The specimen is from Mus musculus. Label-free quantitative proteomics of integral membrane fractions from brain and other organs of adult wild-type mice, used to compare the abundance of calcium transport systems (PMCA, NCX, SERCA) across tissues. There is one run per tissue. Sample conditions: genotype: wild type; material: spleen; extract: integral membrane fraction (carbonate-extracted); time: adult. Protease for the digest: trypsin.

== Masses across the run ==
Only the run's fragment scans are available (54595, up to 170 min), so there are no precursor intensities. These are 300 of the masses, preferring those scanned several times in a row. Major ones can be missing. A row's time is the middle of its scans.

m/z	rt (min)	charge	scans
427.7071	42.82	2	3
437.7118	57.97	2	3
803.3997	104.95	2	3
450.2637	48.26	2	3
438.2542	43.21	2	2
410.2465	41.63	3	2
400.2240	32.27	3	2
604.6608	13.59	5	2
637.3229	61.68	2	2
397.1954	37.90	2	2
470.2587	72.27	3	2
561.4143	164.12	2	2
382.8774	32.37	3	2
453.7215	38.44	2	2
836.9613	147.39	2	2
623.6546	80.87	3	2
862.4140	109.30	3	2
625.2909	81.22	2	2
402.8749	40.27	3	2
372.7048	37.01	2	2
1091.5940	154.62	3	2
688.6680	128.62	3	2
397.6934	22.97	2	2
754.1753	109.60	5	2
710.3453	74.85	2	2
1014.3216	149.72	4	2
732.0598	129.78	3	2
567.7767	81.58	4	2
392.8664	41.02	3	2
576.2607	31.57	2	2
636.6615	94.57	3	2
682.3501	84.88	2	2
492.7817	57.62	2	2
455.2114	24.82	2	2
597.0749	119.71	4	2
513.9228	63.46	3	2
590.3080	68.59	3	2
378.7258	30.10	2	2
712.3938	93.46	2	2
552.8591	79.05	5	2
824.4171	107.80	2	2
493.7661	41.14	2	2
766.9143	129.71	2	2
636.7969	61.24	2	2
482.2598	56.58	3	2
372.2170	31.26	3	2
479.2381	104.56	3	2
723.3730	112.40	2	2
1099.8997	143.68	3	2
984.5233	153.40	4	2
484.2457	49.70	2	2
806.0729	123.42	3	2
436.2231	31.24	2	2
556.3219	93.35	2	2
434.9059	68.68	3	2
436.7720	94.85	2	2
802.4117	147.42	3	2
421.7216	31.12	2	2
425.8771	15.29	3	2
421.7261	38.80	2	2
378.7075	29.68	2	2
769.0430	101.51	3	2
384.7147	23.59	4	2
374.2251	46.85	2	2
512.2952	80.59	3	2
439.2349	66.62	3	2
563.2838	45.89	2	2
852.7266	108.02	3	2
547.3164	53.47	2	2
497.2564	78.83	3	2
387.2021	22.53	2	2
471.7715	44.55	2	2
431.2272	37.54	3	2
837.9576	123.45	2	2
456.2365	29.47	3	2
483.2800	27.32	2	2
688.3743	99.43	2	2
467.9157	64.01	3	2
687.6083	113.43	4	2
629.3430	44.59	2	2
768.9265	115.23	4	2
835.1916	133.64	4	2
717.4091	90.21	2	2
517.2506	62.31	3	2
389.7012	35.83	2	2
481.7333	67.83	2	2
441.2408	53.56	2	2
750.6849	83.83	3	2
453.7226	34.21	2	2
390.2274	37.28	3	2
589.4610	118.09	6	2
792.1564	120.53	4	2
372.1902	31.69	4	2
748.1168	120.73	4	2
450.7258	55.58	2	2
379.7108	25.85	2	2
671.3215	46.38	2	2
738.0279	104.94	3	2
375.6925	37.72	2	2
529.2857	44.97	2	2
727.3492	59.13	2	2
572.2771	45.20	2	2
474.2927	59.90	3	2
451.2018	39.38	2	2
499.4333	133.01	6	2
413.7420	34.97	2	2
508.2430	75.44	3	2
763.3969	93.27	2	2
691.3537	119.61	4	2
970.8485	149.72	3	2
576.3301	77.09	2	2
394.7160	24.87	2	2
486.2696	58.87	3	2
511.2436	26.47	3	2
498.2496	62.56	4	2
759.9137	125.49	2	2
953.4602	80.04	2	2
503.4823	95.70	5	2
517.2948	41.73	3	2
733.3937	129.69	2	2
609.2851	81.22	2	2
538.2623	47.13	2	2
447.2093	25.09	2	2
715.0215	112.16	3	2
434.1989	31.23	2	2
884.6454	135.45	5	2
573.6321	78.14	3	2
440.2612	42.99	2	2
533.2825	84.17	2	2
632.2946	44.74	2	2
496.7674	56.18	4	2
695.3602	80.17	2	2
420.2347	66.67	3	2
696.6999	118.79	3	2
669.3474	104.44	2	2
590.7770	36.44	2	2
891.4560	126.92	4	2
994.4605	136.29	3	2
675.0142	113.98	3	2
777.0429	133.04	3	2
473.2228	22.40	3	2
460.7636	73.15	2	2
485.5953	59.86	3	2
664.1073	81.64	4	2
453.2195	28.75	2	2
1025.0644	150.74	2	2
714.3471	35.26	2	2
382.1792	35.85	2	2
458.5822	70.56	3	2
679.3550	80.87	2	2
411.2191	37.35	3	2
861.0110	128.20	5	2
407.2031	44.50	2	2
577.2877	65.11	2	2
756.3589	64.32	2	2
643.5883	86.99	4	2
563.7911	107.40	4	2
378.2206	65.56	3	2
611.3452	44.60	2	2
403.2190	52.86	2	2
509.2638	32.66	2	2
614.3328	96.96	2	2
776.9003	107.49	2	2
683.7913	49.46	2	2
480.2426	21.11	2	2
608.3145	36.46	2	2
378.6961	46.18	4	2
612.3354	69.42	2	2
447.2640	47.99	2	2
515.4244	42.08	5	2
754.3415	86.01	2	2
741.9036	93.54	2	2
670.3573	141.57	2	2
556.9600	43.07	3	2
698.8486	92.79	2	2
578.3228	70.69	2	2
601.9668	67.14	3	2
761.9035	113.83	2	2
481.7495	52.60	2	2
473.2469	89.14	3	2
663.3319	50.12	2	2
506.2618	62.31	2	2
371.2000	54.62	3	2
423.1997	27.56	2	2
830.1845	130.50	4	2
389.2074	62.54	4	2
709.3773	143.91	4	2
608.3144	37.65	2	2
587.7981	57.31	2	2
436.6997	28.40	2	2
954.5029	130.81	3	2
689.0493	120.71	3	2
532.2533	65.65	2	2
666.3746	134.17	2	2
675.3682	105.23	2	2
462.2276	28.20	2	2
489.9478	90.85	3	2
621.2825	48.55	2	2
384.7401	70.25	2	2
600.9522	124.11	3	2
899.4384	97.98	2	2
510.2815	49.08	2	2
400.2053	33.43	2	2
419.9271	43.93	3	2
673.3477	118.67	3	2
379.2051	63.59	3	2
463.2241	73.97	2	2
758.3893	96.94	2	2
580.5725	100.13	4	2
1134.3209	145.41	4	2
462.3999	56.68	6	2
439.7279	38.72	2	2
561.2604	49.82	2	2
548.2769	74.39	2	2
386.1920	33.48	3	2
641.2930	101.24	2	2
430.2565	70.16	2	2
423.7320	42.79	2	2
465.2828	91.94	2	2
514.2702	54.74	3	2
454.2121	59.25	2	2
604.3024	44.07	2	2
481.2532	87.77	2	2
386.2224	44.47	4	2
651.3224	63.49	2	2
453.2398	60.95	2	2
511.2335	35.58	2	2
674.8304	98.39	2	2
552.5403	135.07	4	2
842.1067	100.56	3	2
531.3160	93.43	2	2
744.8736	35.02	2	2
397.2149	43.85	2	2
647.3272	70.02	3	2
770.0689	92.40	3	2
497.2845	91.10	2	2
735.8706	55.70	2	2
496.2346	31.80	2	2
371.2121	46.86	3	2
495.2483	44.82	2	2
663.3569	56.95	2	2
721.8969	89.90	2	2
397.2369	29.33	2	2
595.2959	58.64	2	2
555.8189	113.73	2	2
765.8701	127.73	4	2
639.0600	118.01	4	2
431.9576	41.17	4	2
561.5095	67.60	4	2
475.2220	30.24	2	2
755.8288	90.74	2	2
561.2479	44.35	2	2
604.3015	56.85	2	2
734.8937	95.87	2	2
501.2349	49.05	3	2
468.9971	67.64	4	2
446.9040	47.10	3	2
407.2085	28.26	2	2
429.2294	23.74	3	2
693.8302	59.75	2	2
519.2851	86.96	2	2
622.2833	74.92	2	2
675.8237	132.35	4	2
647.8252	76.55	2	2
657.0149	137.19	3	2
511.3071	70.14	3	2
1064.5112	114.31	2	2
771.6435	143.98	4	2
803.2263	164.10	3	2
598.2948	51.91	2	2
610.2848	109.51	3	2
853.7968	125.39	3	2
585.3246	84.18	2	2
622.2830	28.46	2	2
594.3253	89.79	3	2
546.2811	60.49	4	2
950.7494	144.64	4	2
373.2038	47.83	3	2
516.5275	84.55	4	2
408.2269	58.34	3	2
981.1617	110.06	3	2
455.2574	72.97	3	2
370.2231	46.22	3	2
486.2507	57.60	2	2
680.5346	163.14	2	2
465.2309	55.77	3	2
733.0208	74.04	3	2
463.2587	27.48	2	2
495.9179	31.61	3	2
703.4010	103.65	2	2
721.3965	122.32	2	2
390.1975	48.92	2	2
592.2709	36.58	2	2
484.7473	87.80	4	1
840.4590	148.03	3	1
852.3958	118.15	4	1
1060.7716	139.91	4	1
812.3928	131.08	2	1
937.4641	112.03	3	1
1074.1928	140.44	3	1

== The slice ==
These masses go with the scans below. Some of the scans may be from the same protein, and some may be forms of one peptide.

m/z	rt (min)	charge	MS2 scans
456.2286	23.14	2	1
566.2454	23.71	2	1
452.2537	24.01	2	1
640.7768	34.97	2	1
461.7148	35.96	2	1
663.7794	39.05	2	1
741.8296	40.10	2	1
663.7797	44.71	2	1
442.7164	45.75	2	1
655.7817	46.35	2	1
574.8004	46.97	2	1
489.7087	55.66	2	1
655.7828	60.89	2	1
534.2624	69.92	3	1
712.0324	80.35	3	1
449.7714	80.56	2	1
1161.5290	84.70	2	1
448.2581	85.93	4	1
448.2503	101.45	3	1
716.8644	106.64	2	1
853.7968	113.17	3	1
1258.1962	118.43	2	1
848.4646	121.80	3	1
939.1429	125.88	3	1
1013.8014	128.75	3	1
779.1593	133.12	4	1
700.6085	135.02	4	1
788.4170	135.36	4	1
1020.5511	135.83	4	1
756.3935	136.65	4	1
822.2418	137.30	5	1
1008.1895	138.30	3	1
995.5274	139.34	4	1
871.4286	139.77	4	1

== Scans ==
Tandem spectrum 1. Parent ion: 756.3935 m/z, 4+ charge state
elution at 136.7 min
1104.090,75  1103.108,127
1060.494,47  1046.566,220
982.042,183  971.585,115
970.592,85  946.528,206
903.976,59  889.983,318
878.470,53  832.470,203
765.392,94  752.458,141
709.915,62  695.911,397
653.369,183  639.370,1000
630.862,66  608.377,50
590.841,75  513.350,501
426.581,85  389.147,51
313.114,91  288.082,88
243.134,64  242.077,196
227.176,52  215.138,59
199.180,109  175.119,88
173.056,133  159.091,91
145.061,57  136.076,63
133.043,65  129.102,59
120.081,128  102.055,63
First choice: DGSAS(fo)GTTLLEALDC(cam)ILPPTRPTDKPLR, 0.40 / DGSASGT(fo)TLLEALDC(cam)ILPPTRPTDKPLR, 0.20 / DGSASGTT(fo)LLEALDC(cam)ILPPTRPTDKPLR, 0.20
Too few site-determining ions to place the modification firmly.
Protein: Elongation factor 1-alpha 1 (Eef1a1, P10126)
Annotated peaks, taking the likeliest candidate:
mz,ion
102.06,immonium E
133.04,immonium C(cam)
145.06,a2+
173.06,b2+
175.12,y1+
199.18,internal LL-CO
215.14,internal TL
227.18,internal LL
242.08,b3-H2O+
243.13,internal LE
313.11,b4-H2O+
389.15,internal LDC(cam)
426.58,y11+++
513.35,y4+
590.84,y10++
630.86,y11-NH3++
639.37,y11++
695.91,y12++
752.46,y13++
832.47,y14++
889.98,y15++
946.53,y16++
982.04,y17++
1046.57,y18++
1103.11,y19++

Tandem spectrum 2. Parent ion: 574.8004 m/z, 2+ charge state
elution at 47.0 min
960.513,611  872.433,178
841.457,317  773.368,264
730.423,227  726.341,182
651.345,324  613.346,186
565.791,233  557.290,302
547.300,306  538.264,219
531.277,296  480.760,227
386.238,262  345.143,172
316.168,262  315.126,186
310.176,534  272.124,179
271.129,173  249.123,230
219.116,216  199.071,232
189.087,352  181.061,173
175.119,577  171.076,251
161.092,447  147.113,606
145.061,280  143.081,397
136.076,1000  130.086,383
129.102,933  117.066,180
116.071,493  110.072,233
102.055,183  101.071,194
First choice: STTT(fo)GHLIYK, 0.85
Protein: Elongation factor 1-alpha 1 (Eef1a1, P10126) (or a close relative)
Annotated peaks:
mz,ion
110.07,immonium H
129.10,y1-H2O+
130.09,y1-NH3+
136.08,immonium Y
147.11,y1+
161.09,a2+
171.08,b2-H2O+
189.09,b2+
272.12,b3-H2O+
310.18,y2+
480.76,y8++
565.79,p-H2O++
726.34,b7+
730.42,y6+
841.46,y7-H2O+
960.51,y8+

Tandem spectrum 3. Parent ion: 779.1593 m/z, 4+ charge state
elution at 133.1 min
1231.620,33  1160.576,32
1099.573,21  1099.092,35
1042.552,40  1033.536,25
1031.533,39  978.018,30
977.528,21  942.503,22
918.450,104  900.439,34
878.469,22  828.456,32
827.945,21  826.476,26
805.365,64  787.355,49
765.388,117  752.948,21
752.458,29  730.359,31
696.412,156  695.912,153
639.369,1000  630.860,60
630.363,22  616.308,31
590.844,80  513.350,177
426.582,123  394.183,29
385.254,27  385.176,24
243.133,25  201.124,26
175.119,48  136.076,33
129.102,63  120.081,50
First choice: KDGSASGTTLLEALDC(triox)ILPPTRPTDKPLR, 0.90
Protein: Elongation factor 1-alpha 1 (Eef1a1, P10126)
Annotated peaks:
mz,ion
175.12,y1+
243.13,internal LE
385.25,y3+
394.18,b9-H2O++
426.58,y11+++
513.35,y4+
590.84,y10++
616.31,b13++
630.36,y11-H2O++
630.86,y11-NH3++
639.37,y11++
695.91,y12++
696.41,y12++ iso1
730.36,b15++
752.46,y13++
787.36,b9-H2O+
805.37,b9+
826.48,y7+
827.95,y14++
900.44,b10-H2O+
918.45,b10+
977.53,y17++
1031.53,b11+
1033.54,y18-NH3++
1160.58,b12+
1231.62,b13+

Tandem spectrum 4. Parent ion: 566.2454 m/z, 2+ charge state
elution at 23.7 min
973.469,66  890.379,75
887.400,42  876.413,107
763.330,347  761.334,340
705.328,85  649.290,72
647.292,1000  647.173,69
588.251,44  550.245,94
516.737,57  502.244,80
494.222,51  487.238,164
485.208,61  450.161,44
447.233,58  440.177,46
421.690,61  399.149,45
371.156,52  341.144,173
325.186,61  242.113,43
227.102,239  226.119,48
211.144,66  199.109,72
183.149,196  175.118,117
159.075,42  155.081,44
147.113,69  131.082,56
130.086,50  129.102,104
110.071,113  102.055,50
First choice: SGPENPGSAC(cam)R, 0.99
Protein: Coagulation factor V (F5, O88783)
Annotated peaks:
mz,ion
102.06,immonium E
175.12,y1+
242.11,b3+
341.14,internal PEN
371.16,b4+
494.22,y9++
550.25,y5+
647.29,y6+
761.33,y7+
890.38,y8+

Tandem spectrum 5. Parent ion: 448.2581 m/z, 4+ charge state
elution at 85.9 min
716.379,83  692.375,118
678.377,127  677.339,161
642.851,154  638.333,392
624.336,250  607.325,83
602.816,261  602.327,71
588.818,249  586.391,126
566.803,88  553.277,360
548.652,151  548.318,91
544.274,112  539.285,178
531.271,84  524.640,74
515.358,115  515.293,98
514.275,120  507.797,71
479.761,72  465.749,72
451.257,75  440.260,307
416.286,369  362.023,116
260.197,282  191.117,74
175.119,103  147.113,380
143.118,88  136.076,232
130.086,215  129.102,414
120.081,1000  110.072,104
First choice: FAVRDMRQTVAVGVIK, 0.99
Protein: Elongation factor 1-alpha 1 (Eef1a1, P10126) (or a close relative)
Annotated peaks:
mz,ion
120.08,immonium F
129.10,y1-H2O+
130.09,y1-NH3+
147.11,y1+
191.12,a2+
260.20,y2+
416.29,y4+
515.36,y5+
524.64,y14+++
544.27,b9-H2O++
548.32,y15+++
548.65,y15+++ iso1
553.28,b9++
586.39,y6+
602.82,b10++
638.33,b11++
716.38,b13++

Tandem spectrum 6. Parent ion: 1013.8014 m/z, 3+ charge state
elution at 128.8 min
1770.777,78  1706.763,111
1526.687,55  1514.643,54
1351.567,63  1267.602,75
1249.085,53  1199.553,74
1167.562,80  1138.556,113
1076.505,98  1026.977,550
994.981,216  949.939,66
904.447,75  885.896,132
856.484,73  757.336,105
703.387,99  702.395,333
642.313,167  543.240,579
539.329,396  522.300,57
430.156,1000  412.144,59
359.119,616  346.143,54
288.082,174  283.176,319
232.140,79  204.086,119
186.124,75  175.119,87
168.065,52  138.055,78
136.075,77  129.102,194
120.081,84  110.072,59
First choice: (fo)-SGDAAIVDMVPGKPM(ox)C(cam)VESFSDYPPLGR, 0.75 / (fo)-SGDAAIVDMVPGKP(ox)MC(cam)VESFSDYPPLGR, 0.15
Too few site-determining ions to place the modification firmly.
Protein: Elongation factor 1-alpha 1 (Eef1a1, P10126)
Annotated peaks, taking the likeliest candidate:
mz,ion
120.08,immonium F
136.08,immonium Y
175.12,y1+
186.12,internal GK
232.14,y2+
283.18,internal PGK
288.08,b3+
346.14,internal VDM
359.12,b4+
412.14,b5-H2O+
430.16,b5+
522.30,y5-NH3+
539.33,y5+
543.24,b6+
642.31,b7+
702.40,y6+
757.34,b8+
885.90,y15++
904.45,y8+
949.94,y16++
994.98,y18-CH4SO++
1026.98,y18++
1076.51,y19++
1138.56,y10+
1199.55,y21++
1249.09,y22++
1267.60,y11+
1526.69,y13+
1770.78,y15+

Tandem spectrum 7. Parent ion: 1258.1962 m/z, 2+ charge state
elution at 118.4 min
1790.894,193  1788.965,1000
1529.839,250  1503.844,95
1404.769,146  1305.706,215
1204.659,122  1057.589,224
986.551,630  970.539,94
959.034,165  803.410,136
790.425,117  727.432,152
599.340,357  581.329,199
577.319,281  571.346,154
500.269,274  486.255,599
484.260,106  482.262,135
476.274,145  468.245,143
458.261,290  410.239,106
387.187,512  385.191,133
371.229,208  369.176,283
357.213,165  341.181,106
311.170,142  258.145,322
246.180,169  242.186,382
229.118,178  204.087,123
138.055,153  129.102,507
First choice: VETGVLKPGMVVTFAPVNVTTEVK, 0.99
Protein: Elongation factor 1-alpha 1 (Eef1a1, P10126)
Annotated peaks:
mz,ion
129.10,y1-H2O+
229.12,b2+
242.19,internal LK
246.18,y2+
258.15,internal TGV
311.17,internal PVN
357.21,y3-H2O+
369.18,b4-H2O+
371.23,internal TGVL
385.19,internal PGMV
387.19,b4+
410.24,internal PVNV
458.26,y4-H2O+
468.25,b5-H2O+
476.27,y4+
484.26,internal PGMVV
486.26,b5+
571.35,a6+
577.32,y5+
581.33,b6-H2O+
599.34,b6+
727.43,b7+
790.43,y7+
959.03,y18++
986.55,y9+
1057.59,y10+
1204.66,y11+
1305.71,y12+
1404.77,y13+
1503.84,y14+
1529.84,b15+
1788.97,y17+

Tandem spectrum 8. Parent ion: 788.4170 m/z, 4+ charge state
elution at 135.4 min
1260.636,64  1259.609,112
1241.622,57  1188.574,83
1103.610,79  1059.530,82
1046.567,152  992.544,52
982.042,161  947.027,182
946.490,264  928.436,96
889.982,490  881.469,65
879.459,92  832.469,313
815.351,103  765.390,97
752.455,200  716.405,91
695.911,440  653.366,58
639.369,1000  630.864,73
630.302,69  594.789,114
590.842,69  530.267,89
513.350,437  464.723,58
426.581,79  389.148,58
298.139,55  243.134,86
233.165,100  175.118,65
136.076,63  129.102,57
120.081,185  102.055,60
First choice: KDGS(fo)ASGTTLLEALDC(cam)ILPPTRPTDKPLR, 0.10 / KDGSAS(fo)GTTLLEALDC(cam)ILPPTRPTDKPLR, 0.10 / KDGSASGT(fo)TLLEALDC(cam)ILPPTRPTDKPLR, 0.05 / KDGSASGTT(fo)LLEALDC(cam)ILPPTRPTDKPLR, 0.05
Too few site-determining ions to place the modification firmly.
Protein: Elongation factor 1-alpha 1 (Eef1a1, P10126), if the peptide is right
Annotated peaks, taking the likeliest candidate:
mz,ion
102.06,immonium E
175.12,y1+
243.13,internal LE
389.15,internal LDC(cam)
426.58,y11+++
464.72,b10-H2O++
513.35,y4+
530.27,b11++
590.84,y10++
594.79,b12++
630.30,b13++
639.37,y11++
695.91,y12++
752.46,y13++
815.35,b9-H2O+
832.47,y14++
881.47,y15-NH3++
889.98,y15++
928.44,b10-H2O+
982.04,y17++
1046.57,y18++
1059.53,b11+
1188.57,b12+
1259.61,b13+

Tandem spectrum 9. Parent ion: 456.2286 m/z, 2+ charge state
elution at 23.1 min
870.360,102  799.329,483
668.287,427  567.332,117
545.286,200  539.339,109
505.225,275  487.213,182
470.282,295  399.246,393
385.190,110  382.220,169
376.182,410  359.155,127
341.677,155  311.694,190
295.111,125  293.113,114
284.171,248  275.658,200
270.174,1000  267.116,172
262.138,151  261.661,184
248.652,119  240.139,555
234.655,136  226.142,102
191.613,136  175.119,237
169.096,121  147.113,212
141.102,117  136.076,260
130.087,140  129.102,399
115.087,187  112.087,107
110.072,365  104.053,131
First choice: AASHC(cam)LPR, 0.99
Protein: P2X purinoceptor 4 (P2rx4, Q9JJX6)
Annotated peaks:
mz,ion
110.07,immonium H
112.09,immonium R-NH3
115.09,a2+
175.12,y1+
341.68,y5++
376.18,y6-H2O++
385.19,y6++
545.29,y4+

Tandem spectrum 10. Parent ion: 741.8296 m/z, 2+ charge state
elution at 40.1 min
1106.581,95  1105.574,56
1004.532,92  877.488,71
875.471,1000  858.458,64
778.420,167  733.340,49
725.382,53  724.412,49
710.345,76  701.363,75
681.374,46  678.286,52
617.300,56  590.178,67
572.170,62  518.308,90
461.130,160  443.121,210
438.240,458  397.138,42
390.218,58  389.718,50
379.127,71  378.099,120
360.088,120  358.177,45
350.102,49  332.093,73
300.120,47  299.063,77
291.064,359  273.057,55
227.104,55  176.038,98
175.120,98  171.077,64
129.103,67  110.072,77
First choice: (fo)-M(ox)DSTEPPYSQKR, 0.90
Protein: Elongation factor 1-alpha 1 (Eef1a1, P10126)
Annotated peaks:
mz,ion
175.12,y1+
176.04,b1+
227.10,internal EP
273.06,b2-H2O+
291.06,b2+
350.10,a3+
358.18,internal PPY
360.09,b3-H2O+
378.10,b3+
389.72,y6++
438.24,y7++
461.13,b4-H2O+
518.31,y4+
590.18,b5-H2O+
681.37,y5+
701.36,internal PPYSQK
778.42,y6+
858.46,y7-NH3+
875.47,y7+
1004.53,y8+
1105.57,y9+

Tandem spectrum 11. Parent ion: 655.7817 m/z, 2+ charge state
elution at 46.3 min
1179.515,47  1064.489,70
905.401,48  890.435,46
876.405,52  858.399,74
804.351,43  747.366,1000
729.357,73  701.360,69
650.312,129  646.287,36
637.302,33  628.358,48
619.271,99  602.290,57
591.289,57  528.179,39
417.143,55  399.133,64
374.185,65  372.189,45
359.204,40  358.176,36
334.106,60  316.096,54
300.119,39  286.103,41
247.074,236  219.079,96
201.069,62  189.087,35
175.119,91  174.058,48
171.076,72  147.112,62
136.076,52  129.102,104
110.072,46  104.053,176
First choice: MDSTEPPYS(fo)QK, 0.85
Protein: Elongation factor 1-alpha 1 (Eef1a1, P10126)
Annotated peaks:
mz,ion
104.05,immonium M
129.10,y1-H2O+
136.08,immonium Y
147.11,y1+
171.08,internal ST-H2O
189.09,internal ST
219.08,a2+
247.07,b2+
316.10,b3-H2O+
334.11,b3+
358.18,internal PPY
372.19,y3-H2O+
374.19,y6++
417.14,b4-H2O+
650.31,y5+
729.36,y6-H2O+
747.37,y6+
858.40,y7-H2O+
876.41,y7+
1064.49,y9+
1179.52,y10+

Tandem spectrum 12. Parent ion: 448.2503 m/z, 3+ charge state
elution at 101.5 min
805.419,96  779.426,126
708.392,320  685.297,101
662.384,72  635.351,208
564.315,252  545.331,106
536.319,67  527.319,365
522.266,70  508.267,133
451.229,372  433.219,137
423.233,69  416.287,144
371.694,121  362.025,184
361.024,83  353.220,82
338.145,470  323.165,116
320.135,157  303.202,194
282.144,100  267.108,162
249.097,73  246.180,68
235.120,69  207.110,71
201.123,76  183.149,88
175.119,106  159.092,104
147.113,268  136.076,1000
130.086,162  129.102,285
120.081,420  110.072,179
First choice: EHALLAYT(fo)LGVK, 0.90
Protein: Elongation factor 1-alpha 1 (Eef1a1, P10126) (or a close relative)
Annotated peaks:
mz,ion
110.07,immonium H
129.10,y1-H2O+
130.09,y1-NH3+
136.08,immonium Y
147.11,y1+
246.18,y2+
249.10,b2-H2O+
267.11,b2+
303.20,y3+
320.14,b3-H2O+
338.15,b3+
416.29,y4+
423.23,a4+
433.22,b4-H2O+
451.23,b4+
527.32,y5-H2O+
536.32,a5+
545.33,y5+
564.32,b5+
635.35,b6+
708.39,y6+
779.43,y7+

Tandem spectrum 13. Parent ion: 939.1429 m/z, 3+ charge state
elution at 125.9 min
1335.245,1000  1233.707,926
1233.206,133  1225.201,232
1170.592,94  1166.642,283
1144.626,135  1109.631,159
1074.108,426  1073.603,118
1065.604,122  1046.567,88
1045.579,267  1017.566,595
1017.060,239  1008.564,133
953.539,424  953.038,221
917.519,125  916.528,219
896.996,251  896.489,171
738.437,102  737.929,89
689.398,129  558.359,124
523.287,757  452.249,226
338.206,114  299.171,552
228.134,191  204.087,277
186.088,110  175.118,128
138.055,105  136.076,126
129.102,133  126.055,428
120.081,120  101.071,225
First choice: LGQIVADAGHSFQEM(ox)AVEGGIMGIQIK, 0.60
Protein: P2X purinoceptor 4 (P2rx4, Q9JJX6), if the peptide is right
Annotated peaks:
mz,ion
101.07,immonium Q
120.08,immonium F
129.10,y1-H2O+
228.13,internal GGI
299.17,b3+
523.29,y10++
558.36,y5+
689.40,y6+
916.53,y9+
1045.58,y10+
1144.63,y11+

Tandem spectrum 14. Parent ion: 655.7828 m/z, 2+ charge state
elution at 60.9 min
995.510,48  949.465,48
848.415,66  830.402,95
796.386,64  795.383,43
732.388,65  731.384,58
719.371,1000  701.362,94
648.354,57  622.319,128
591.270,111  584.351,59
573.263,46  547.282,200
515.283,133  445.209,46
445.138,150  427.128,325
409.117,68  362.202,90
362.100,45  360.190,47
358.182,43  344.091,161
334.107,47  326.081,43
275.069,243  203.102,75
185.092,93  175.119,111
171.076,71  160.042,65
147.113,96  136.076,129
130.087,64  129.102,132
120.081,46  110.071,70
First choice: (fo)-MDSTEPPYSQK, 0.90
Protein: Elongation factor 1-alpha 1 (Eef1a1, P10126)
Annotated peaks:
mz,ion
129.10,y1-H2O+
130.09,y1-NH3+
136.08,immonium Y
147.11,y1+
160.04,b1+
275.07,b2+
334.11,a3+
344.09,b3-H2O+
360.19,y6++
362.10,b3+
362.20,y3+
445.14,b4-H2O+
445.21,internal PPYS
573.26,internal PPYSQ
622.32,y5+
701.36,y6-H2O+
719.37,y6+
830.40,y7-H2O+
848.42,y7+
949.47,y8+

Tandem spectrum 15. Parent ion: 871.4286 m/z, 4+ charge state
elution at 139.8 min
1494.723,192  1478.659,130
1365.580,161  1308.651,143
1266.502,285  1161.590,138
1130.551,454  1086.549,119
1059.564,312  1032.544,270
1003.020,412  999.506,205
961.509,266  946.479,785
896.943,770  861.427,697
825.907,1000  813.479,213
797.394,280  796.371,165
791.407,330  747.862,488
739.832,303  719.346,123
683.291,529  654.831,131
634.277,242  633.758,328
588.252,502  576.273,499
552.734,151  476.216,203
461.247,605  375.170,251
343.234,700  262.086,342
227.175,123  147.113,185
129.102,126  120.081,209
First choice: NM(ox)ITGTSQADC(cam)AVLIVAAGVGEFEAGISKN(deam)GQTR, 0.98
Protein: Elongation factor 1-alpha 1 (Eef1a1, P10126) (or a close relative)
Annotated peaks:
mz,ion
120.08,immonium F
227.18,internal LI
262.09,b2+
375.17,b3+
461.25,y4+
476.22,b4+
576.27,y5+
654.83,y12++
719.35,y13++
747.86,y14++
791.41,y7+
797.39,y15++
825.91,y16++
861.43,y17++
896.94,y18++
946.48,y19++
961.51,y9+
1003.02,y20++
1032.54,y10+
1059.56,y21++
1161.59,y11+
1266.50,b12+
1308.65,y12+
1365.58,b13+
1478.66,b14+
1494.72,y14+

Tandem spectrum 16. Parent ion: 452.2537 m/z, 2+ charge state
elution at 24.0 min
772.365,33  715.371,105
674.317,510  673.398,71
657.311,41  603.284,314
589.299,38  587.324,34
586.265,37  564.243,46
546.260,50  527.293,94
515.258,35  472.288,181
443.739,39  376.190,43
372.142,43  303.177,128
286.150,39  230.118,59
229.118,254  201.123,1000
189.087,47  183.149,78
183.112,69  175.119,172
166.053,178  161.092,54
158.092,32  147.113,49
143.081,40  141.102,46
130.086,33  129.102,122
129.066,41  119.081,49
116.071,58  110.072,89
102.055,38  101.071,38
First choice: TLTREQR, 0.50
Protein: Coagulation factor V (F5, O88783), if the peptide is right
Annotated peaks:
mz,ion
101.07,immonium Q
102.06,immonium E
158.09,y1-NH3+
175.12,y1+
286.15,y2-NH3+
303.18,y2+
443.74,p-NH3++
472.29,b4+

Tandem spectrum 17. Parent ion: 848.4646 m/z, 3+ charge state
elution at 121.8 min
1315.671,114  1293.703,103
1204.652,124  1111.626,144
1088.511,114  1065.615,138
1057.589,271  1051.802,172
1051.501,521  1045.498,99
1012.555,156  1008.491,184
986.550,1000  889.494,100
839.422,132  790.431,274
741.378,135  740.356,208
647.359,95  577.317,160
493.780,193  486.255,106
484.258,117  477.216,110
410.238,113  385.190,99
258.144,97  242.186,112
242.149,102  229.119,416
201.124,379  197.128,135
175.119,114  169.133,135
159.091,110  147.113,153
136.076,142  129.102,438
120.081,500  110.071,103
First choice: VETGVLKPGMVVT(fo)FAPVNVTTEVK, 0.40
Protein: Elongation factor 1-alpha 1 (Eef1a1, P10126), if the peptide is right
Annotated peaks:
mz,ion
120.08,immonium F
129.10,y1-H2O+
147.11,y1+
169.13,internal PV-CO
197.13,internal PV
201.12,a2+
229.12,b2+
242.19,internal LK
258.14,internal TGV
385.19,internal PGMV
410.24,internal PVNV
484.26,internal PGMVV
486.26,b5+
493.78,y9++
577.32,y5+
790.43,y7+
889.49,y8+
986.55,y9+
1012.56,b10+
1057.59,y10+
1111.63,b11+
1204.65,y11+
1315.67,y12-H2O+

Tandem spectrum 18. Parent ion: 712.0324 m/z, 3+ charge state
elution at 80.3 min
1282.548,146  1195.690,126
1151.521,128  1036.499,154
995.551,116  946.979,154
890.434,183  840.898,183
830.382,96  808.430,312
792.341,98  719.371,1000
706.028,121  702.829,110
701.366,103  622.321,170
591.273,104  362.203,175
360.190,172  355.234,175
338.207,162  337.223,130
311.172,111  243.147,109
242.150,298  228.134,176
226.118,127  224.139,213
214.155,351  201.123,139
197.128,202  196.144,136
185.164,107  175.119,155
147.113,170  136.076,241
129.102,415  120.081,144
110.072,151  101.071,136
Compared with scan 14, the neutral mass is about 823.52 Da heavier. The peaks in common include scan 14's y1+, y3+, y5+, y6+ and y6++.
First choice: QLIVGVNKMDSTEPPYSQK, 0.99
Protein: Elongation factor 1-alpha 1 (Eef1a1, P10126)
Annotated peaks:
mz,ion
101.07,a1+
129.10,y1-H2O+
136.08,immonium Y
147.11,y1+
214.16,a2+
224.14,b2-H2O+
242.15,b2+
243.15,internal NK
337.22,b3-H2O+
338.21,b3-NH3+
355.23,b3+
360.19,y6++
362.20,y3+
622.32,y5+
701.37,y6-H2O+
706.03,p-H2O+++
719.37,y6+
840.90,y15++
890.43,y16++
946.98,y17++
1036.50,y9+
1151.52,y10+

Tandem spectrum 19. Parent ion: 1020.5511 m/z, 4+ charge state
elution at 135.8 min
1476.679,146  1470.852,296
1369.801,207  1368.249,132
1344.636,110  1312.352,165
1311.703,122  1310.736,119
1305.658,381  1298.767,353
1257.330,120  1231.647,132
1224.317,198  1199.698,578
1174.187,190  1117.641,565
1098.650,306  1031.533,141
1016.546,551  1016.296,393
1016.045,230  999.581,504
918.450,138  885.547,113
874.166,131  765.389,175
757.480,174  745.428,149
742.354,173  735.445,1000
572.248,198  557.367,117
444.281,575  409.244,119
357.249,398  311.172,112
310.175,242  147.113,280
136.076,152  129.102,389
Relative to scan 3, the neutral mass is about 965.57 Da heavier. Recurring here: that scan's b10+ and b11+. Shifted by that mass, divided by the ion's charge: that scan's y14++ to 1310.74 (y22++ here).
First choice: KDGSASGTTLLEALDC(cam)ILPPTRPTDKPLRLPLQDVYK, 0.90
Protein: Elongation factor 1-alpha 1 (Eef1a1, P10126)
Annotated peaks:
mz,ion
129.10,y1-H2O+
136.08,immonium Y
147.11,y1+
310.18,y2+
409.24,y3+
735.45,y12++
745.43,y19+++
874.17,y22+++
918.45,b10+
1016.05,p-H2O++++
1016.30,p-NH3++++
1016.55,p-NH3++++ iso1
1031.53,b11+
1117.64,y19++
1174.19,y20++
1224.32,b34+++
1257.33,b35+++
1305.66,b25++
1310.74,y22++
1311.70,b36+++
1368.25,y23++
Further peaks fit a co-eluting peptide: GSMGTGVGLGGFGGAGVGGITAVTVNQSLLSPLK [z=3] - y3+ 357.25, y4+ 444.28, y5+ 557.37, y7+ 757.48, y9+ 999.58, y10+ 1098.65, y11+ 1199.70, y12+ 1298.77, y13+ 1369.80, y14+ 1470.85

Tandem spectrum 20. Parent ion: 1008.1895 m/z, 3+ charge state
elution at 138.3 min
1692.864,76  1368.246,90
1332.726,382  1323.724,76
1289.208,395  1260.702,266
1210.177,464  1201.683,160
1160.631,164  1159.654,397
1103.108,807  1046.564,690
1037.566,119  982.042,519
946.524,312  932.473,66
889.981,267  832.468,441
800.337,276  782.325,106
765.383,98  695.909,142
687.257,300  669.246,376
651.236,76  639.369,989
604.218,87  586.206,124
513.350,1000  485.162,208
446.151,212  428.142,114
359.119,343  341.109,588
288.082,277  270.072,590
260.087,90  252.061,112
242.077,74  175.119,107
Compared with scan 3, the neutral mass is about 91.06 Da lighter. Recurring here: scan 3's y1+, y4+, y11++ and y12++.
First choice: (fo)-DGSASGTTLLEALDC(cam)ILPPTRPTDKPLR, 0.90
Protein: Elongation factor 1-alpha 1 (Eef1a1, P10126)
Annotated peaks:
mz,ion
175.12,y1+
260.09,a3+
270.07,b3-H2O+
288.08,b3+
341.11,b4-H2O+
359.12,b4+
428.14,b5-H2O+
446.15,b5+
485.16,b6-H2O+
513.35,y4+
586.21,b7-H2O+
604.22,b7+
639.37,y11++
687.26,b8-H2O+
695.91,y12++
800.34,b9-H2O+
832.47,y14++
889.98,y15++
946.52,y16++
982.04,y17++
1037.57,y18-H2O++
1046.56,y18++
1103.11,y19++
1159.65,y20++
1210.18,y21++
1260.70,y22++
1289.21,y23++
1323.72,y24-H2O++
1332.73,y24++
1368.25,y25++

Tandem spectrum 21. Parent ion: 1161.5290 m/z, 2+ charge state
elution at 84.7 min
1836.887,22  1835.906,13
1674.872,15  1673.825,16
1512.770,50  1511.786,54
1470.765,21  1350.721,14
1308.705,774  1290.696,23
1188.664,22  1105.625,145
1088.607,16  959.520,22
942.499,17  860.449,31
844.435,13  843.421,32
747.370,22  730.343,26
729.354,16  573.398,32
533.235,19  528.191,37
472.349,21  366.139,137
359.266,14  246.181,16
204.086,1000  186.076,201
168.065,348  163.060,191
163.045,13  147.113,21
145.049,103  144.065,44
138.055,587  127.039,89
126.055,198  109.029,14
First choice: AAEN(HexNAc2Hex5)FTLLVK, 0.90
Protein: P2X purinoceptor 4 (P2rx4, Q9JJX6)
Annotated peaks:
mz,ion
138.06,ox HexNAc fragment
144.07,ox HexNAc fragment
147.11,y1+
168.07,ox HexNAc-2H2O
186.08,ox HexNAc-H2O
204.09,ox HexNAc
246.18,y2+
359.27,y3+
366.14,ox HexHexNAc
472.35,y4+
528.19,ox Hex2HexNAc
533.24,b5+
573.40,y5+
729.35,b7-H2O+
730.34,b7-NH3+
747.37,b7+
843.42,b8-NH3+
860.45,b8+
942.50,b9-NH3+
959.52,b9+
1105.63,Y0+
1308.71,Y1+
1511.79,Y2+
1673.83,Y3+
1835.91,Y4+

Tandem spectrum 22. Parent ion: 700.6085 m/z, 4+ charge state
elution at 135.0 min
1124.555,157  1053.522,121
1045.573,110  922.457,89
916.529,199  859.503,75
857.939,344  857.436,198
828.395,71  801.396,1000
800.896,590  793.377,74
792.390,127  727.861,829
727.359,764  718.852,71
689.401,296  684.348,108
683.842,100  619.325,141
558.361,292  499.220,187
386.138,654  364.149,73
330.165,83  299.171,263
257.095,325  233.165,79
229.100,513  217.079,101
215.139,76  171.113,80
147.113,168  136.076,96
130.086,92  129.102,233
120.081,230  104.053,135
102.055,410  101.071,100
First choice: LGQIVADAGHSFQEMAVEGGIMGIQIK, 0.90
Protein: P2X purinoceptor 4 (P2rx4, Q9JJX6)
Annotated peaks:
mz,ion
101.07,immonium Q
102.06,immonium E
104.05,immonium M
120.08,immonium F
129.10,y1-H2O+
130.09,y1-NH3+
147.11,y1+
171.11,b2+
299.17,b3+
558.36,y5+
689.40,y6+
727.36,b14++
727.86,b14++ iso1
828.40,b16++
859.50,y8+
916.53,y9+
1045.57,y10+

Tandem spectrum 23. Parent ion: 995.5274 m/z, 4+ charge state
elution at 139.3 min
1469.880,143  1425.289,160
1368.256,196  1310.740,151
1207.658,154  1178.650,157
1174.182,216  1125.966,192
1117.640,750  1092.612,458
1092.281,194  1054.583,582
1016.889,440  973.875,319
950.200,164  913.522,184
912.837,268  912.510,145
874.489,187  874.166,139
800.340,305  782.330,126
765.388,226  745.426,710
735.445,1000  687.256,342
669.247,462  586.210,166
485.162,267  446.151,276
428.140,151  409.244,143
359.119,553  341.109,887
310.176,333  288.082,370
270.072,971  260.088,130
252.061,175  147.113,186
First choice: (fo)-DGSASGTTLLEALDC(cam)ILPPTRPTDKPLRLPLQDVYK, 0.40
Protein: Elongation factor 1-alpha 1 (Eef1a1, P10126), if the peptide is right
Annotated peaks:
mz,ion
147.11,y1+
260.09,a3+
270.07,b3-H2O+
288.08,b3+
310.18,y2+
341.11,b4-H2O+
359.12,b4+
409.24,y3+
428.14,b5-H2O+
446.15,b5+
485.16,b6-H2O+
586.21,b7-H2O+
687.26,b8-H2O+
735.45,y12++
745.43,y19+++
800.34,b9-H2O+
874.17,y22+++
912.51,y23+++
912.84,y23+++ iso1
950.20,y24+++
973.88,y25+++
1016.89,y26+++
1054.58,y27+++
1092.28,y28+++
1092.61,y28+++ iso1
1117.64,y19++
1125.97,y29+++
1174.18,y20++
1178.65,y31+++
1207.66,y32+++
1310.74,y22++
1368.26,y23++
1469.88,y12+

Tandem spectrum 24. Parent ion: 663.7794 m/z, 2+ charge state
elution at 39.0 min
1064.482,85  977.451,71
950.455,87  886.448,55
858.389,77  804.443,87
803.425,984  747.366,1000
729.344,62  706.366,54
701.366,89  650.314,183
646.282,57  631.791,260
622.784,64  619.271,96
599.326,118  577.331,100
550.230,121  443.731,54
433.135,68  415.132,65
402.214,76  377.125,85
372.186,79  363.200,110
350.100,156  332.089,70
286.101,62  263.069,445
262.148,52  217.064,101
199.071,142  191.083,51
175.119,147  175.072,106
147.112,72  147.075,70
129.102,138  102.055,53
Relative to scan 11, the neutral mass is about 16.00 Da heavier. Shared peaks include scan 11's y1+, y5+, y6+ and y9+. Moved by the same mass: that scan's b2+ to 263.07, b3+ to 350.10.
First choice: M(ox)DSTEPPYS(fo)QK, 0.85
Protein: Elongation factor 1-alpha 1 (Eef1a1, P10126)
Annotated peaks:
mz,ion
102.06,immonium E
129.10,y1-H2O+
147.11,y1+
199.07,b2-CH4SO+
263.07,b2+
286.10,b3-CH4SO+
332.09,b3-H2O+
350.10,b3+
372.19,y3-H2O+
433.14,b4-H2O+
650.31,y5+
729.34,y6-H2O+
747.37,y6+
858.39,y7-H2O+
977.45,y8+
1064.48,y9+

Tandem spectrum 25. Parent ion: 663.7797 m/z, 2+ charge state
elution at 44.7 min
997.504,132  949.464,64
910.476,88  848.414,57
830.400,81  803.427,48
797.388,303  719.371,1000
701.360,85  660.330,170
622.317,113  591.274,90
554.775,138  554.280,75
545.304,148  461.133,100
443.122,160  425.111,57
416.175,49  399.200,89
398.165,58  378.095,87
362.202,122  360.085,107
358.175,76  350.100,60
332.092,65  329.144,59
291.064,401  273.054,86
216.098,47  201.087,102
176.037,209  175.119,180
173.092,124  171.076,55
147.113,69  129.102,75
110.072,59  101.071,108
Relative to scan 14, the neutral mass is about 15.99 Da heavier. Recurring here: that scan's y1+, y3+, y5+, y6+, y7+ and y8+. Moved by the same mass: that scan's b1+ to 176.04, b2+ to 291.06, b3+ to 378.10.
First choice: (fo)-M(ox)DSTEPPYSQK, 0.90
Protein: Elongation factor 1-alpha 1 (Eef1a1, P10126)
Annotated peaks:
mz,ion
101.07,immonium Q
129.10,y1-H2O+
147.11,y1+
176.04,b1+
216.10,internal SQ
273.05,b2-H2O+
291.06,b2+
350.10,a3+
358.18,internal PPY
360.09,b3-H2O+
362.20,y3+
378.10,b3+
461.13,b4-H2O+
622.32,y5+
701.36,y6-H2O+
719.37,y6+
830.40,y7-H2O+
848.41,y7+
949.46,y8+

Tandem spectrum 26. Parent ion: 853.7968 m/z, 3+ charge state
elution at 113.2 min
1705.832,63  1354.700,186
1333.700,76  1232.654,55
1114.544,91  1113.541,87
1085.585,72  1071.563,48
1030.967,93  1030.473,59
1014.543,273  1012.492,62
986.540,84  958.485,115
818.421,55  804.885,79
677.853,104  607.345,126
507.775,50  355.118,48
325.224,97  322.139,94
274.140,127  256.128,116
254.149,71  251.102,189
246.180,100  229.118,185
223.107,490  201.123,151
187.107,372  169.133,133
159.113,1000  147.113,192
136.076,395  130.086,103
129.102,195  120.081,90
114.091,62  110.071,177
First choice: VETGVLKP(ox)GMVVTFAPVNVT(fo)TEVK, 0.20 / VETGVLKPGM(ox)VVTFAPVNVT(fo)TEVK, 0.10 / VETGVLKPGM(ox)VVTFAPVNVTT(fo)EVK, 0.10
Too few site-determining ions to place the modification firmly.
Protein: Elongation factor 1-alpha 1 (Eef1a1, P10126), if the peptide is right
Annotated peaks, taking the likeliest candidate:
mz,ion
120.08,immonium F
129.10,y1-H2O+
130.09,y1-NH3+
147.11,y1+
201.12,a2+
229.12,b2+
246.18,y2+
507.78,y9++
818.42,y7+
1014.54,y9+
1085.59,y10+
1232.65,y11+
1333.70,y12+

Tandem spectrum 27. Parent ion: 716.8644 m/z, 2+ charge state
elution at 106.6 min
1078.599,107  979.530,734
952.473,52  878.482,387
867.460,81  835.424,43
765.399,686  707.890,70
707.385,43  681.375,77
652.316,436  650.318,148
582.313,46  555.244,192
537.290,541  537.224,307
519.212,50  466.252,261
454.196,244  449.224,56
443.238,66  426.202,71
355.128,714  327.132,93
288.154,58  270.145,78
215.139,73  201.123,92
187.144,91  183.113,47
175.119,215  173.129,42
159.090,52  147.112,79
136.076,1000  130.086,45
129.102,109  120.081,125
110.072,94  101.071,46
First choice: (fo)-YYVTIIDAPGHR, 0.90
Protein: Elongation factor 1-alpha 1 (Eef1a1, P10126)
Annotated peaks:
mz,ion
110.07,immonium H
136.08,immonium Y
173.13,internal VT-CO
175.12,y1+
183.11,internal VT-H2O
187.14,internal TI-CO
201.12,internal VT
215.14,internal TI
327.13,a2+
355.13,b2+
426.20,a3+
449.22,y4-NH3+
454.20,b3+
466.25,y4+
537.29,y5+
555.24,b4+
650.32,b5-H2O+
652.32,y6+
765.40,y7+
878.48,y8+
979.53,y9+
1078.60,y10+

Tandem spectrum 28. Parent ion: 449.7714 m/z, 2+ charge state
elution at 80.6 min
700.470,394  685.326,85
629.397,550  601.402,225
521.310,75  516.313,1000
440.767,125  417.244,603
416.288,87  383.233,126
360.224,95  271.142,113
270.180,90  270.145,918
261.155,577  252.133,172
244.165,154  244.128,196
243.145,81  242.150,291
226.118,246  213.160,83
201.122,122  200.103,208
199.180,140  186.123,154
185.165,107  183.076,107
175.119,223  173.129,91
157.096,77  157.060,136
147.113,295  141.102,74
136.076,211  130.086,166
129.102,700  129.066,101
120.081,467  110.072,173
First choice: (fo)-QLIVGVNK, 0.90
Protein: Elongation factor 1-alpha 1 (Eef1a1, P10126) (or a close relative)
Annotated peaks:
mz,ion
129.07,a1+
129.10,y1-H2O+
130.09,y1-NH3+
147.11,y1+
157.06,b1+
157.10,internal VG
185.17,internal IV-CO
213.16,internal IV
242.15,a2+
243.15,y2-H2O+
244.13,y2-NH3+
252.13,b2-H2O+
261.16,y2+
270.15,b2+
270.18,internal IVG
271.14,internal GVN
360.22,y3+
383.23,b3+
417.24,y4+
440.77,p-H2O++
516.31,y5+
521.31,b5-H2O+
629.40,y6+

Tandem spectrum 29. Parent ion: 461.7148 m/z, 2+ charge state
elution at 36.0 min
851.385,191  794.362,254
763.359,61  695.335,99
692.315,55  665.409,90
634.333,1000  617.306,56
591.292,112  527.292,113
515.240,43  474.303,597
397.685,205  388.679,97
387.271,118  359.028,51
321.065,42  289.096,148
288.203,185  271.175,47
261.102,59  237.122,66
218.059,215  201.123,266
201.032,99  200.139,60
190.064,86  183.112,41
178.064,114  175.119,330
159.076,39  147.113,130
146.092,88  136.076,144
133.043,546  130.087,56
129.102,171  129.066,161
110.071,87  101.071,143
First choice: AGC(cam)C(cam)SVLR, 0.99
Protein: a variant or close relative of P2X purinoceptor 4 (P2rx4, Q9JJX6)
Annotated peaks:
mz,ion
101.07,a2+
129.07,b2+
133.04,immonium C(cam)
175.12,y1+
190.06,internal GC(cam)-CO
218.06,internal GC(cam)
261.10,a3+
271.18,y2-NH3+
288.20,y2+
289.10,b3+
321.07,internal C(cam)C(cam)
387.27,y3+
388.68,y6-H2O++
397.69,y6++
474.30,y4+
617.31,y5-NH3+
634.33,y5+
794.36,y6+
851.39,y7+

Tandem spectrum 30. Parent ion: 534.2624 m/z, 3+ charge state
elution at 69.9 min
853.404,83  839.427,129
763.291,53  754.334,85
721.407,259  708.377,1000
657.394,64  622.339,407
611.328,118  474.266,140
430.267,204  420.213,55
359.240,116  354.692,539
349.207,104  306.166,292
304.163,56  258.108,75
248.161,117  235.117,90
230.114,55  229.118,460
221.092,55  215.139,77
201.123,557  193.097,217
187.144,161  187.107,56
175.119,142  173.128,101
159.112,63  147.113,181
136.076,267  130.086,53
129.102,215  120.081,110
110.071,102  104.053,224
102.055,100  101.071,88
First choice: GYQETDSVVSSVTTK, 0.90
Protein: P2X purinoceptor 4 (P2rx4, Q9JJX6)
Annotated peaks:
mz,ion
101.07,immonium Q
102.06,immonium E
129.10,y1-H2O+
130.09,y1-NH3+
136.08,immonium Y
147.11,y1+
193.10,a2+
221.09,b2+
248.16,y2+
349.21,y3+
430.27,y4-H2O+
622.34,y6+
721.41,y7+
763.29,b7-H2O+
Further peaks fit a co-eluting peptide: DLMPHDLAR [z=2] - y1+ 175.12, b2+ 229.12, y3+ 359.24, y4+ 474.27, y5+ 611.33, y6+ 708.38

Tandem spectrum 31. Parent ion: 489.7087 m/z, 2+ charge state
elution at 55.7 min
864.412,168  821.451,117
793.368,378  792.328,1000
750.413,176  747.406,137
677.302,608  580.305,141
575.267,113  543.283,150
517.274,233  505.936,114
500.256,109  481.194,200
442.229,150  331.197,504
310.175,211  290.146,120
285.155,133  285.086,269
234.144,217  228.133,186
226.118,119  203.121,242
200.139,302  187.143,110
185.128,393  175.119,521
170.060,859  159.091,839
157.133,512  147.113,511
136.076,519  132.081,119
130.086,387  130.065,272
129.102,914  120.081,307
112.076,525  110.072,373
First choice: WDC(cam)NLDR, 0.99
Protein: P2X purinoceptor 4 (P2rx4, Q9JJX6)
Annotated peaks:
mz,ion
159.09,immonium W
175.12,y1+
290.15,y2+
481.19,p-NH3++
517.27,y4+
677.30,y5+
792.33,y6+

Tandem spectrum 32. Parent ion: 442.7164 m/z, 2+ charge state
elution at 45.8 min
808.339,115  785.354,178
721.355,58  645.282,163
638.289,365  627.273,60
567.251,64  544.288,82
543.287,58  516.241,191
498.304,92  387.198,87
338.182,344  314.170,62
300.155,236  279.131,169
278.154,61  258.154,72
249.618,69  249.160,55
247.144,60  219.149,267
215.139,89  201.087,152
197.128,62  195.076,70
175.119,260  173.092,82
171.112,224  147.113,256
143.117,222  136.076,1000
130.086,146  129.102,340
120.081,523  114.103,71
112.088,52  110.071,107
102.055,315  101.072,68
First choice: VFANDYR, 0.85
Annotated peaks:
mz,ion
112.09,immonium R-NH3
120.08,immonium F
136.08,immonium Y
175.12,y1+
219.15,a2+
247.14,b2+
338.18,y2+
567.25,y4+
638.29,y5+
785.35,y6+

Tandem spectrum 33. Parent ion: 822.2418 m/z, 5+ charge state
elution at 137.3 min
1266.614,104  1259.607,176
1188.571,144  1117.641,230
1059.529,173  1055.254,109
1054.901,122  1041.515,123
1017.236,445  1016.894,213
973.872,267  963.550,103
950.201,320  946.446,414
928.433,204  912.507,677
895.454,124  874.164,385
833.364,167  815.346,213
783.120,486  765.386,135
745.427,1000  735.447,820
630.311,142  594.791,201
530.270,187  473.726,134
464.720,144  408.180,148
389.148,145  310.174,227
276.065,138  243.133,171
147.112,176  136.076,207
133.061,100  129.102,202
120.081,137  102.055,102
First choice: KDGS(fo)ASGTTLLEALDC(cam)ILPPTRPTDKPLRLPLQDVYK, 0.10 / KDGSAS(fo)GTTLLEALDC(cam)ILPPTRPTDKPLRLPLQDVYK, 0.10 / KDGSASGT(fo)TLLEALDC(cam)ILPPTRPTDKPLRLPLQDVYK, 0.05 / KDGSASGTT(fo)LLEALDC(cam)ILPPTRPTDKPLRLPLQDVYK, 0.05
Too few site-determining ions to place the modification firmly.
Protein: Elongation factor 1-alpha 1 (Eef1a1, P10126), if the peptide is right
Annotated peaks, taking the likeliest candidate:
mz,ion
102.06,immonium E
129.10,y1-H2O+
136.08,immonium Y
147.11,y1+
243.13,internal LE
276.07,internal DC(cam)
310.17,y2+
389.15,internal LDC(cam)
408.18,b9-H2O++
464.72,b10-H2O++
473.73,b10++
530.27,b11++
594.79,b12++
630.31,b13++
735.45,y12++
745.43,y19+++
783.12,y20+++
815.35,b9-H2O+
833.36,b9+
874.16,y22+++
912.51,y23+++
928.43,b10-H2O+
946.45,b10+
950.20,y24+++
973.87,y25+++
1016.89,y26+++
1017.24,y26+++ iso1
1041.52,b11-H2O+
1059.53,b11+
1117.64,y19++
1188.57,b12+
1259.61,b13+

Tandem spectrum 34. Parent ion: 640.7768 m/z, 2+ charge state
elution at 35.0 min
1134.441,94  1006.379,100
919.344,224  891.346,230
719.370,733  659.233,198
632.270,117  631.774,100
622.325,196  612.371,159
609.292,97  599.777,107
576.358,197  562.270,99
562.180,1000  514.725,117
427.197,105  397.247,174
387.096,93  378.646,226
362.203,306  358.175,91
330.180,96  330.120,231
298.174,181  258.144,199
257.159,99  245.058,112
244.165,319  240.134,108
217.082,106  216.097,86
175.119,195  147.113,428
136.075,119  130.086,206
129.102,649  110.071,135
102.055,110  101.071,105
Compared with scan 25, the neutral mass is about 46.01 Da lighter. The peaks in common include scan 25's y1+, y3+, y5+ and y6+. Moved by the same mass: scan 25's b2+ to 245.06.
First choice: M(ox)D(-h2o)STEPPYSQK, 0.80
Protein: Elongation factor 1-alpha 1 (Eef1a1, P10126), if the peptide is right
Annotated peaks:
mz,ion
101.07,immonium Q
102.06,immonium E
129.10,y1-H2O+
130.09,y1-NH3+
136.08,immonium Y
147.11,y1+
216.10,internal SQ
245.06,b2+
257.16,y2-H2O+
258.14,y2-NH3+
358.18,internal PPY
362.20,y3+
562.18,b5+
622.33,y5+
631.77,p-H2O++
632.27,p-H2O++ iso1
659.23,b6+
719.37,y6+
919.34,b8+
1006.38,b9+
1134.44,b10+

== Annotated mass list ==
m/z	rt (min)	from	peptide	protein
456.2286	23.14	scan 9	AASHC(cam)LPR	P2rx4
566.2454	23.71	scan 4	SGPENPGSAC(cam)R	F5
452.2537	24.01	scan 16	TLTREQR (uncertain)	F5, if the peptide is right
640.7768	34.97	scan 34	M(ox)D(-h2o)STEPPYSQK (uncertain)	Eef1a1, if the peptide is right
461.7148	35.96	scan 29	AGC(cam)C(cam)SVLR	a variant or close relative of P2rx4
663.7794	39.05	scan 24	M(ox)DSTEPPYS(fo)QK	Eef1a1
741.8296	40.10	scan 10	(fo)-M(ox)DSTEPPYSQKR	Eef1a1
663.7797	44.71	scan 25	(fo)-M(ox)DSTEPPYSQK	Eef1a1
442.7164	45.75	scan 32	VFANDYR	-
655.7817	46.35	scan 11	MDSTEPPYS(fo)QK	Eef1a1
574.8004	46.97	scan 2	STTT(fo)GHLIYK	Eef1a1 (or a close relative)
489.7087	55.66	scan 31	WDC(cam)NLDR	P2rx4
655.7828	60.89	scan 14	(fo)-MDSTEPPYSQK	Eef1a1
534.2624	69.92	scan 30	GYQETDSVVSSVTTK	P2rx4
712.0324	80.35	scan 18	QLIVGVNKMDSTEPPYSQK	Eef1a1
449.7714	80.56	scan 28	(fo)-QLIVGVNK	Eef1a1 (or a close relative)
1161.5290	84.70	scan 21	AAEN(HexNAc2Hex5)FTLLVK	P2rx4
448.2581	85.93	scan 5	FAVRDMRQTVAVGVIK	Eef1a1 (or a close relative)
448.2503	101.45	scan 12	EHALLAYT(fo)LGVK	Eef1a1 (or a close relative)
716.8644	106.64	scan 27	(fo)-YYVTIIDAPGHR	Eef1a1
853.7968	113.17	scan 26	VETGVLKP(ox)GMVVTFAPVNVT(fo)TEVK (only a guess)	Eef1a1, if the peptide is right
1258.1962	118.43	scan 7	VETGVLKPGMVVTFAPVNVTTEVK	Eef1a1
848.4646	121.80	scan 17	VETGVLKPGMVVT(fo)FAPVNVTTEVK (only a guess)	Eef1a1, if the peptide is right
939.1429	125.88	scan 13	LGQIVADAGHSFQEM(ox)AVEGGIMGIQIK (uncertain)	P2rx4, if the peptide is right
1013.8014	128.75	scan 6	(fo)-SGDAAIVDMVPGKPM(ox)C(cam)VESFSDYPPLGR (site uncertain)	Eef1a1
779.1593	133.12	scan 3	KDGSASGTTLLEALDC(triox)ILPPTRPTDKPLR	Eef1a1
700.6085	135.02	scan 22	LGQIVADAGHSFQEMAVEGGIMGIQIK	P2rx4
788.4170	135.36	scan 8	KDGS(fo)ASGTTLLEALDC(cam)ILPPTRPTDKPLR (only a guess)	Eef1a1, if the peptide is right
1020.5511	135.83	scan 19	KDGSASGTTLLEALDC(cam)ILPPTRPTDKPLRLPLQDVYK	Eef1a1
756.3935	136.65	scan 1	DGSAS(fo)GTTLLEALDC(cam)ILPPTRPTDKPLR (site uncertain)	Eef1a1
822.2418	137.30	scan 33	KDGS(fo)ASGTTLLEALDC(cam)ILPPTRPTDKPLRLPLQDVYK (only a guess)	Eef1a1, if the peptide is right
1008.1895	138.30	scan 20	(fo)-DGSASGTTLLEALDC(cam)ILPPTRPTDKPLR	Eef1a1
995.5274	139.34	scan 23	(fo)-DGSASGTTLLEALDC(cam)ILPPTRPTDKPLRLPLQDVYK (only a guess)	Eef1a1, if the peptide is right
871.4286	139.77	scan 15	NM(ox)ITGTSQADC(cam)AVLIVAAGVGEFEAGISKN(deam)GQTR	Eef1a1 (or a close relative)

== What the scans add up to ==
- Scans 1, 2, 3, 5, 6, 7, 10, 11, 12, 14, 15, 18, 19, 20, 24, 25, 27 and 28: 14 peptides of Elongation factor 1-alpha 1 (Eef1a1, P10126). These scans cover residues 21-30, 85-96, 101-166, 219-255, 267-290 and 396-439 of its 462 residues. 5 of the peptides could also come from a close relative. Scans 8, 17, 23, 26, 33 and 34 may belong here too.
- Scans 9, 21, 22, 29, 30 and 31: 6 peptides of P2X purinoceptor 4 (P2rx4, Q9JJX6) or of its close relatives. Scan 13 may belong here too.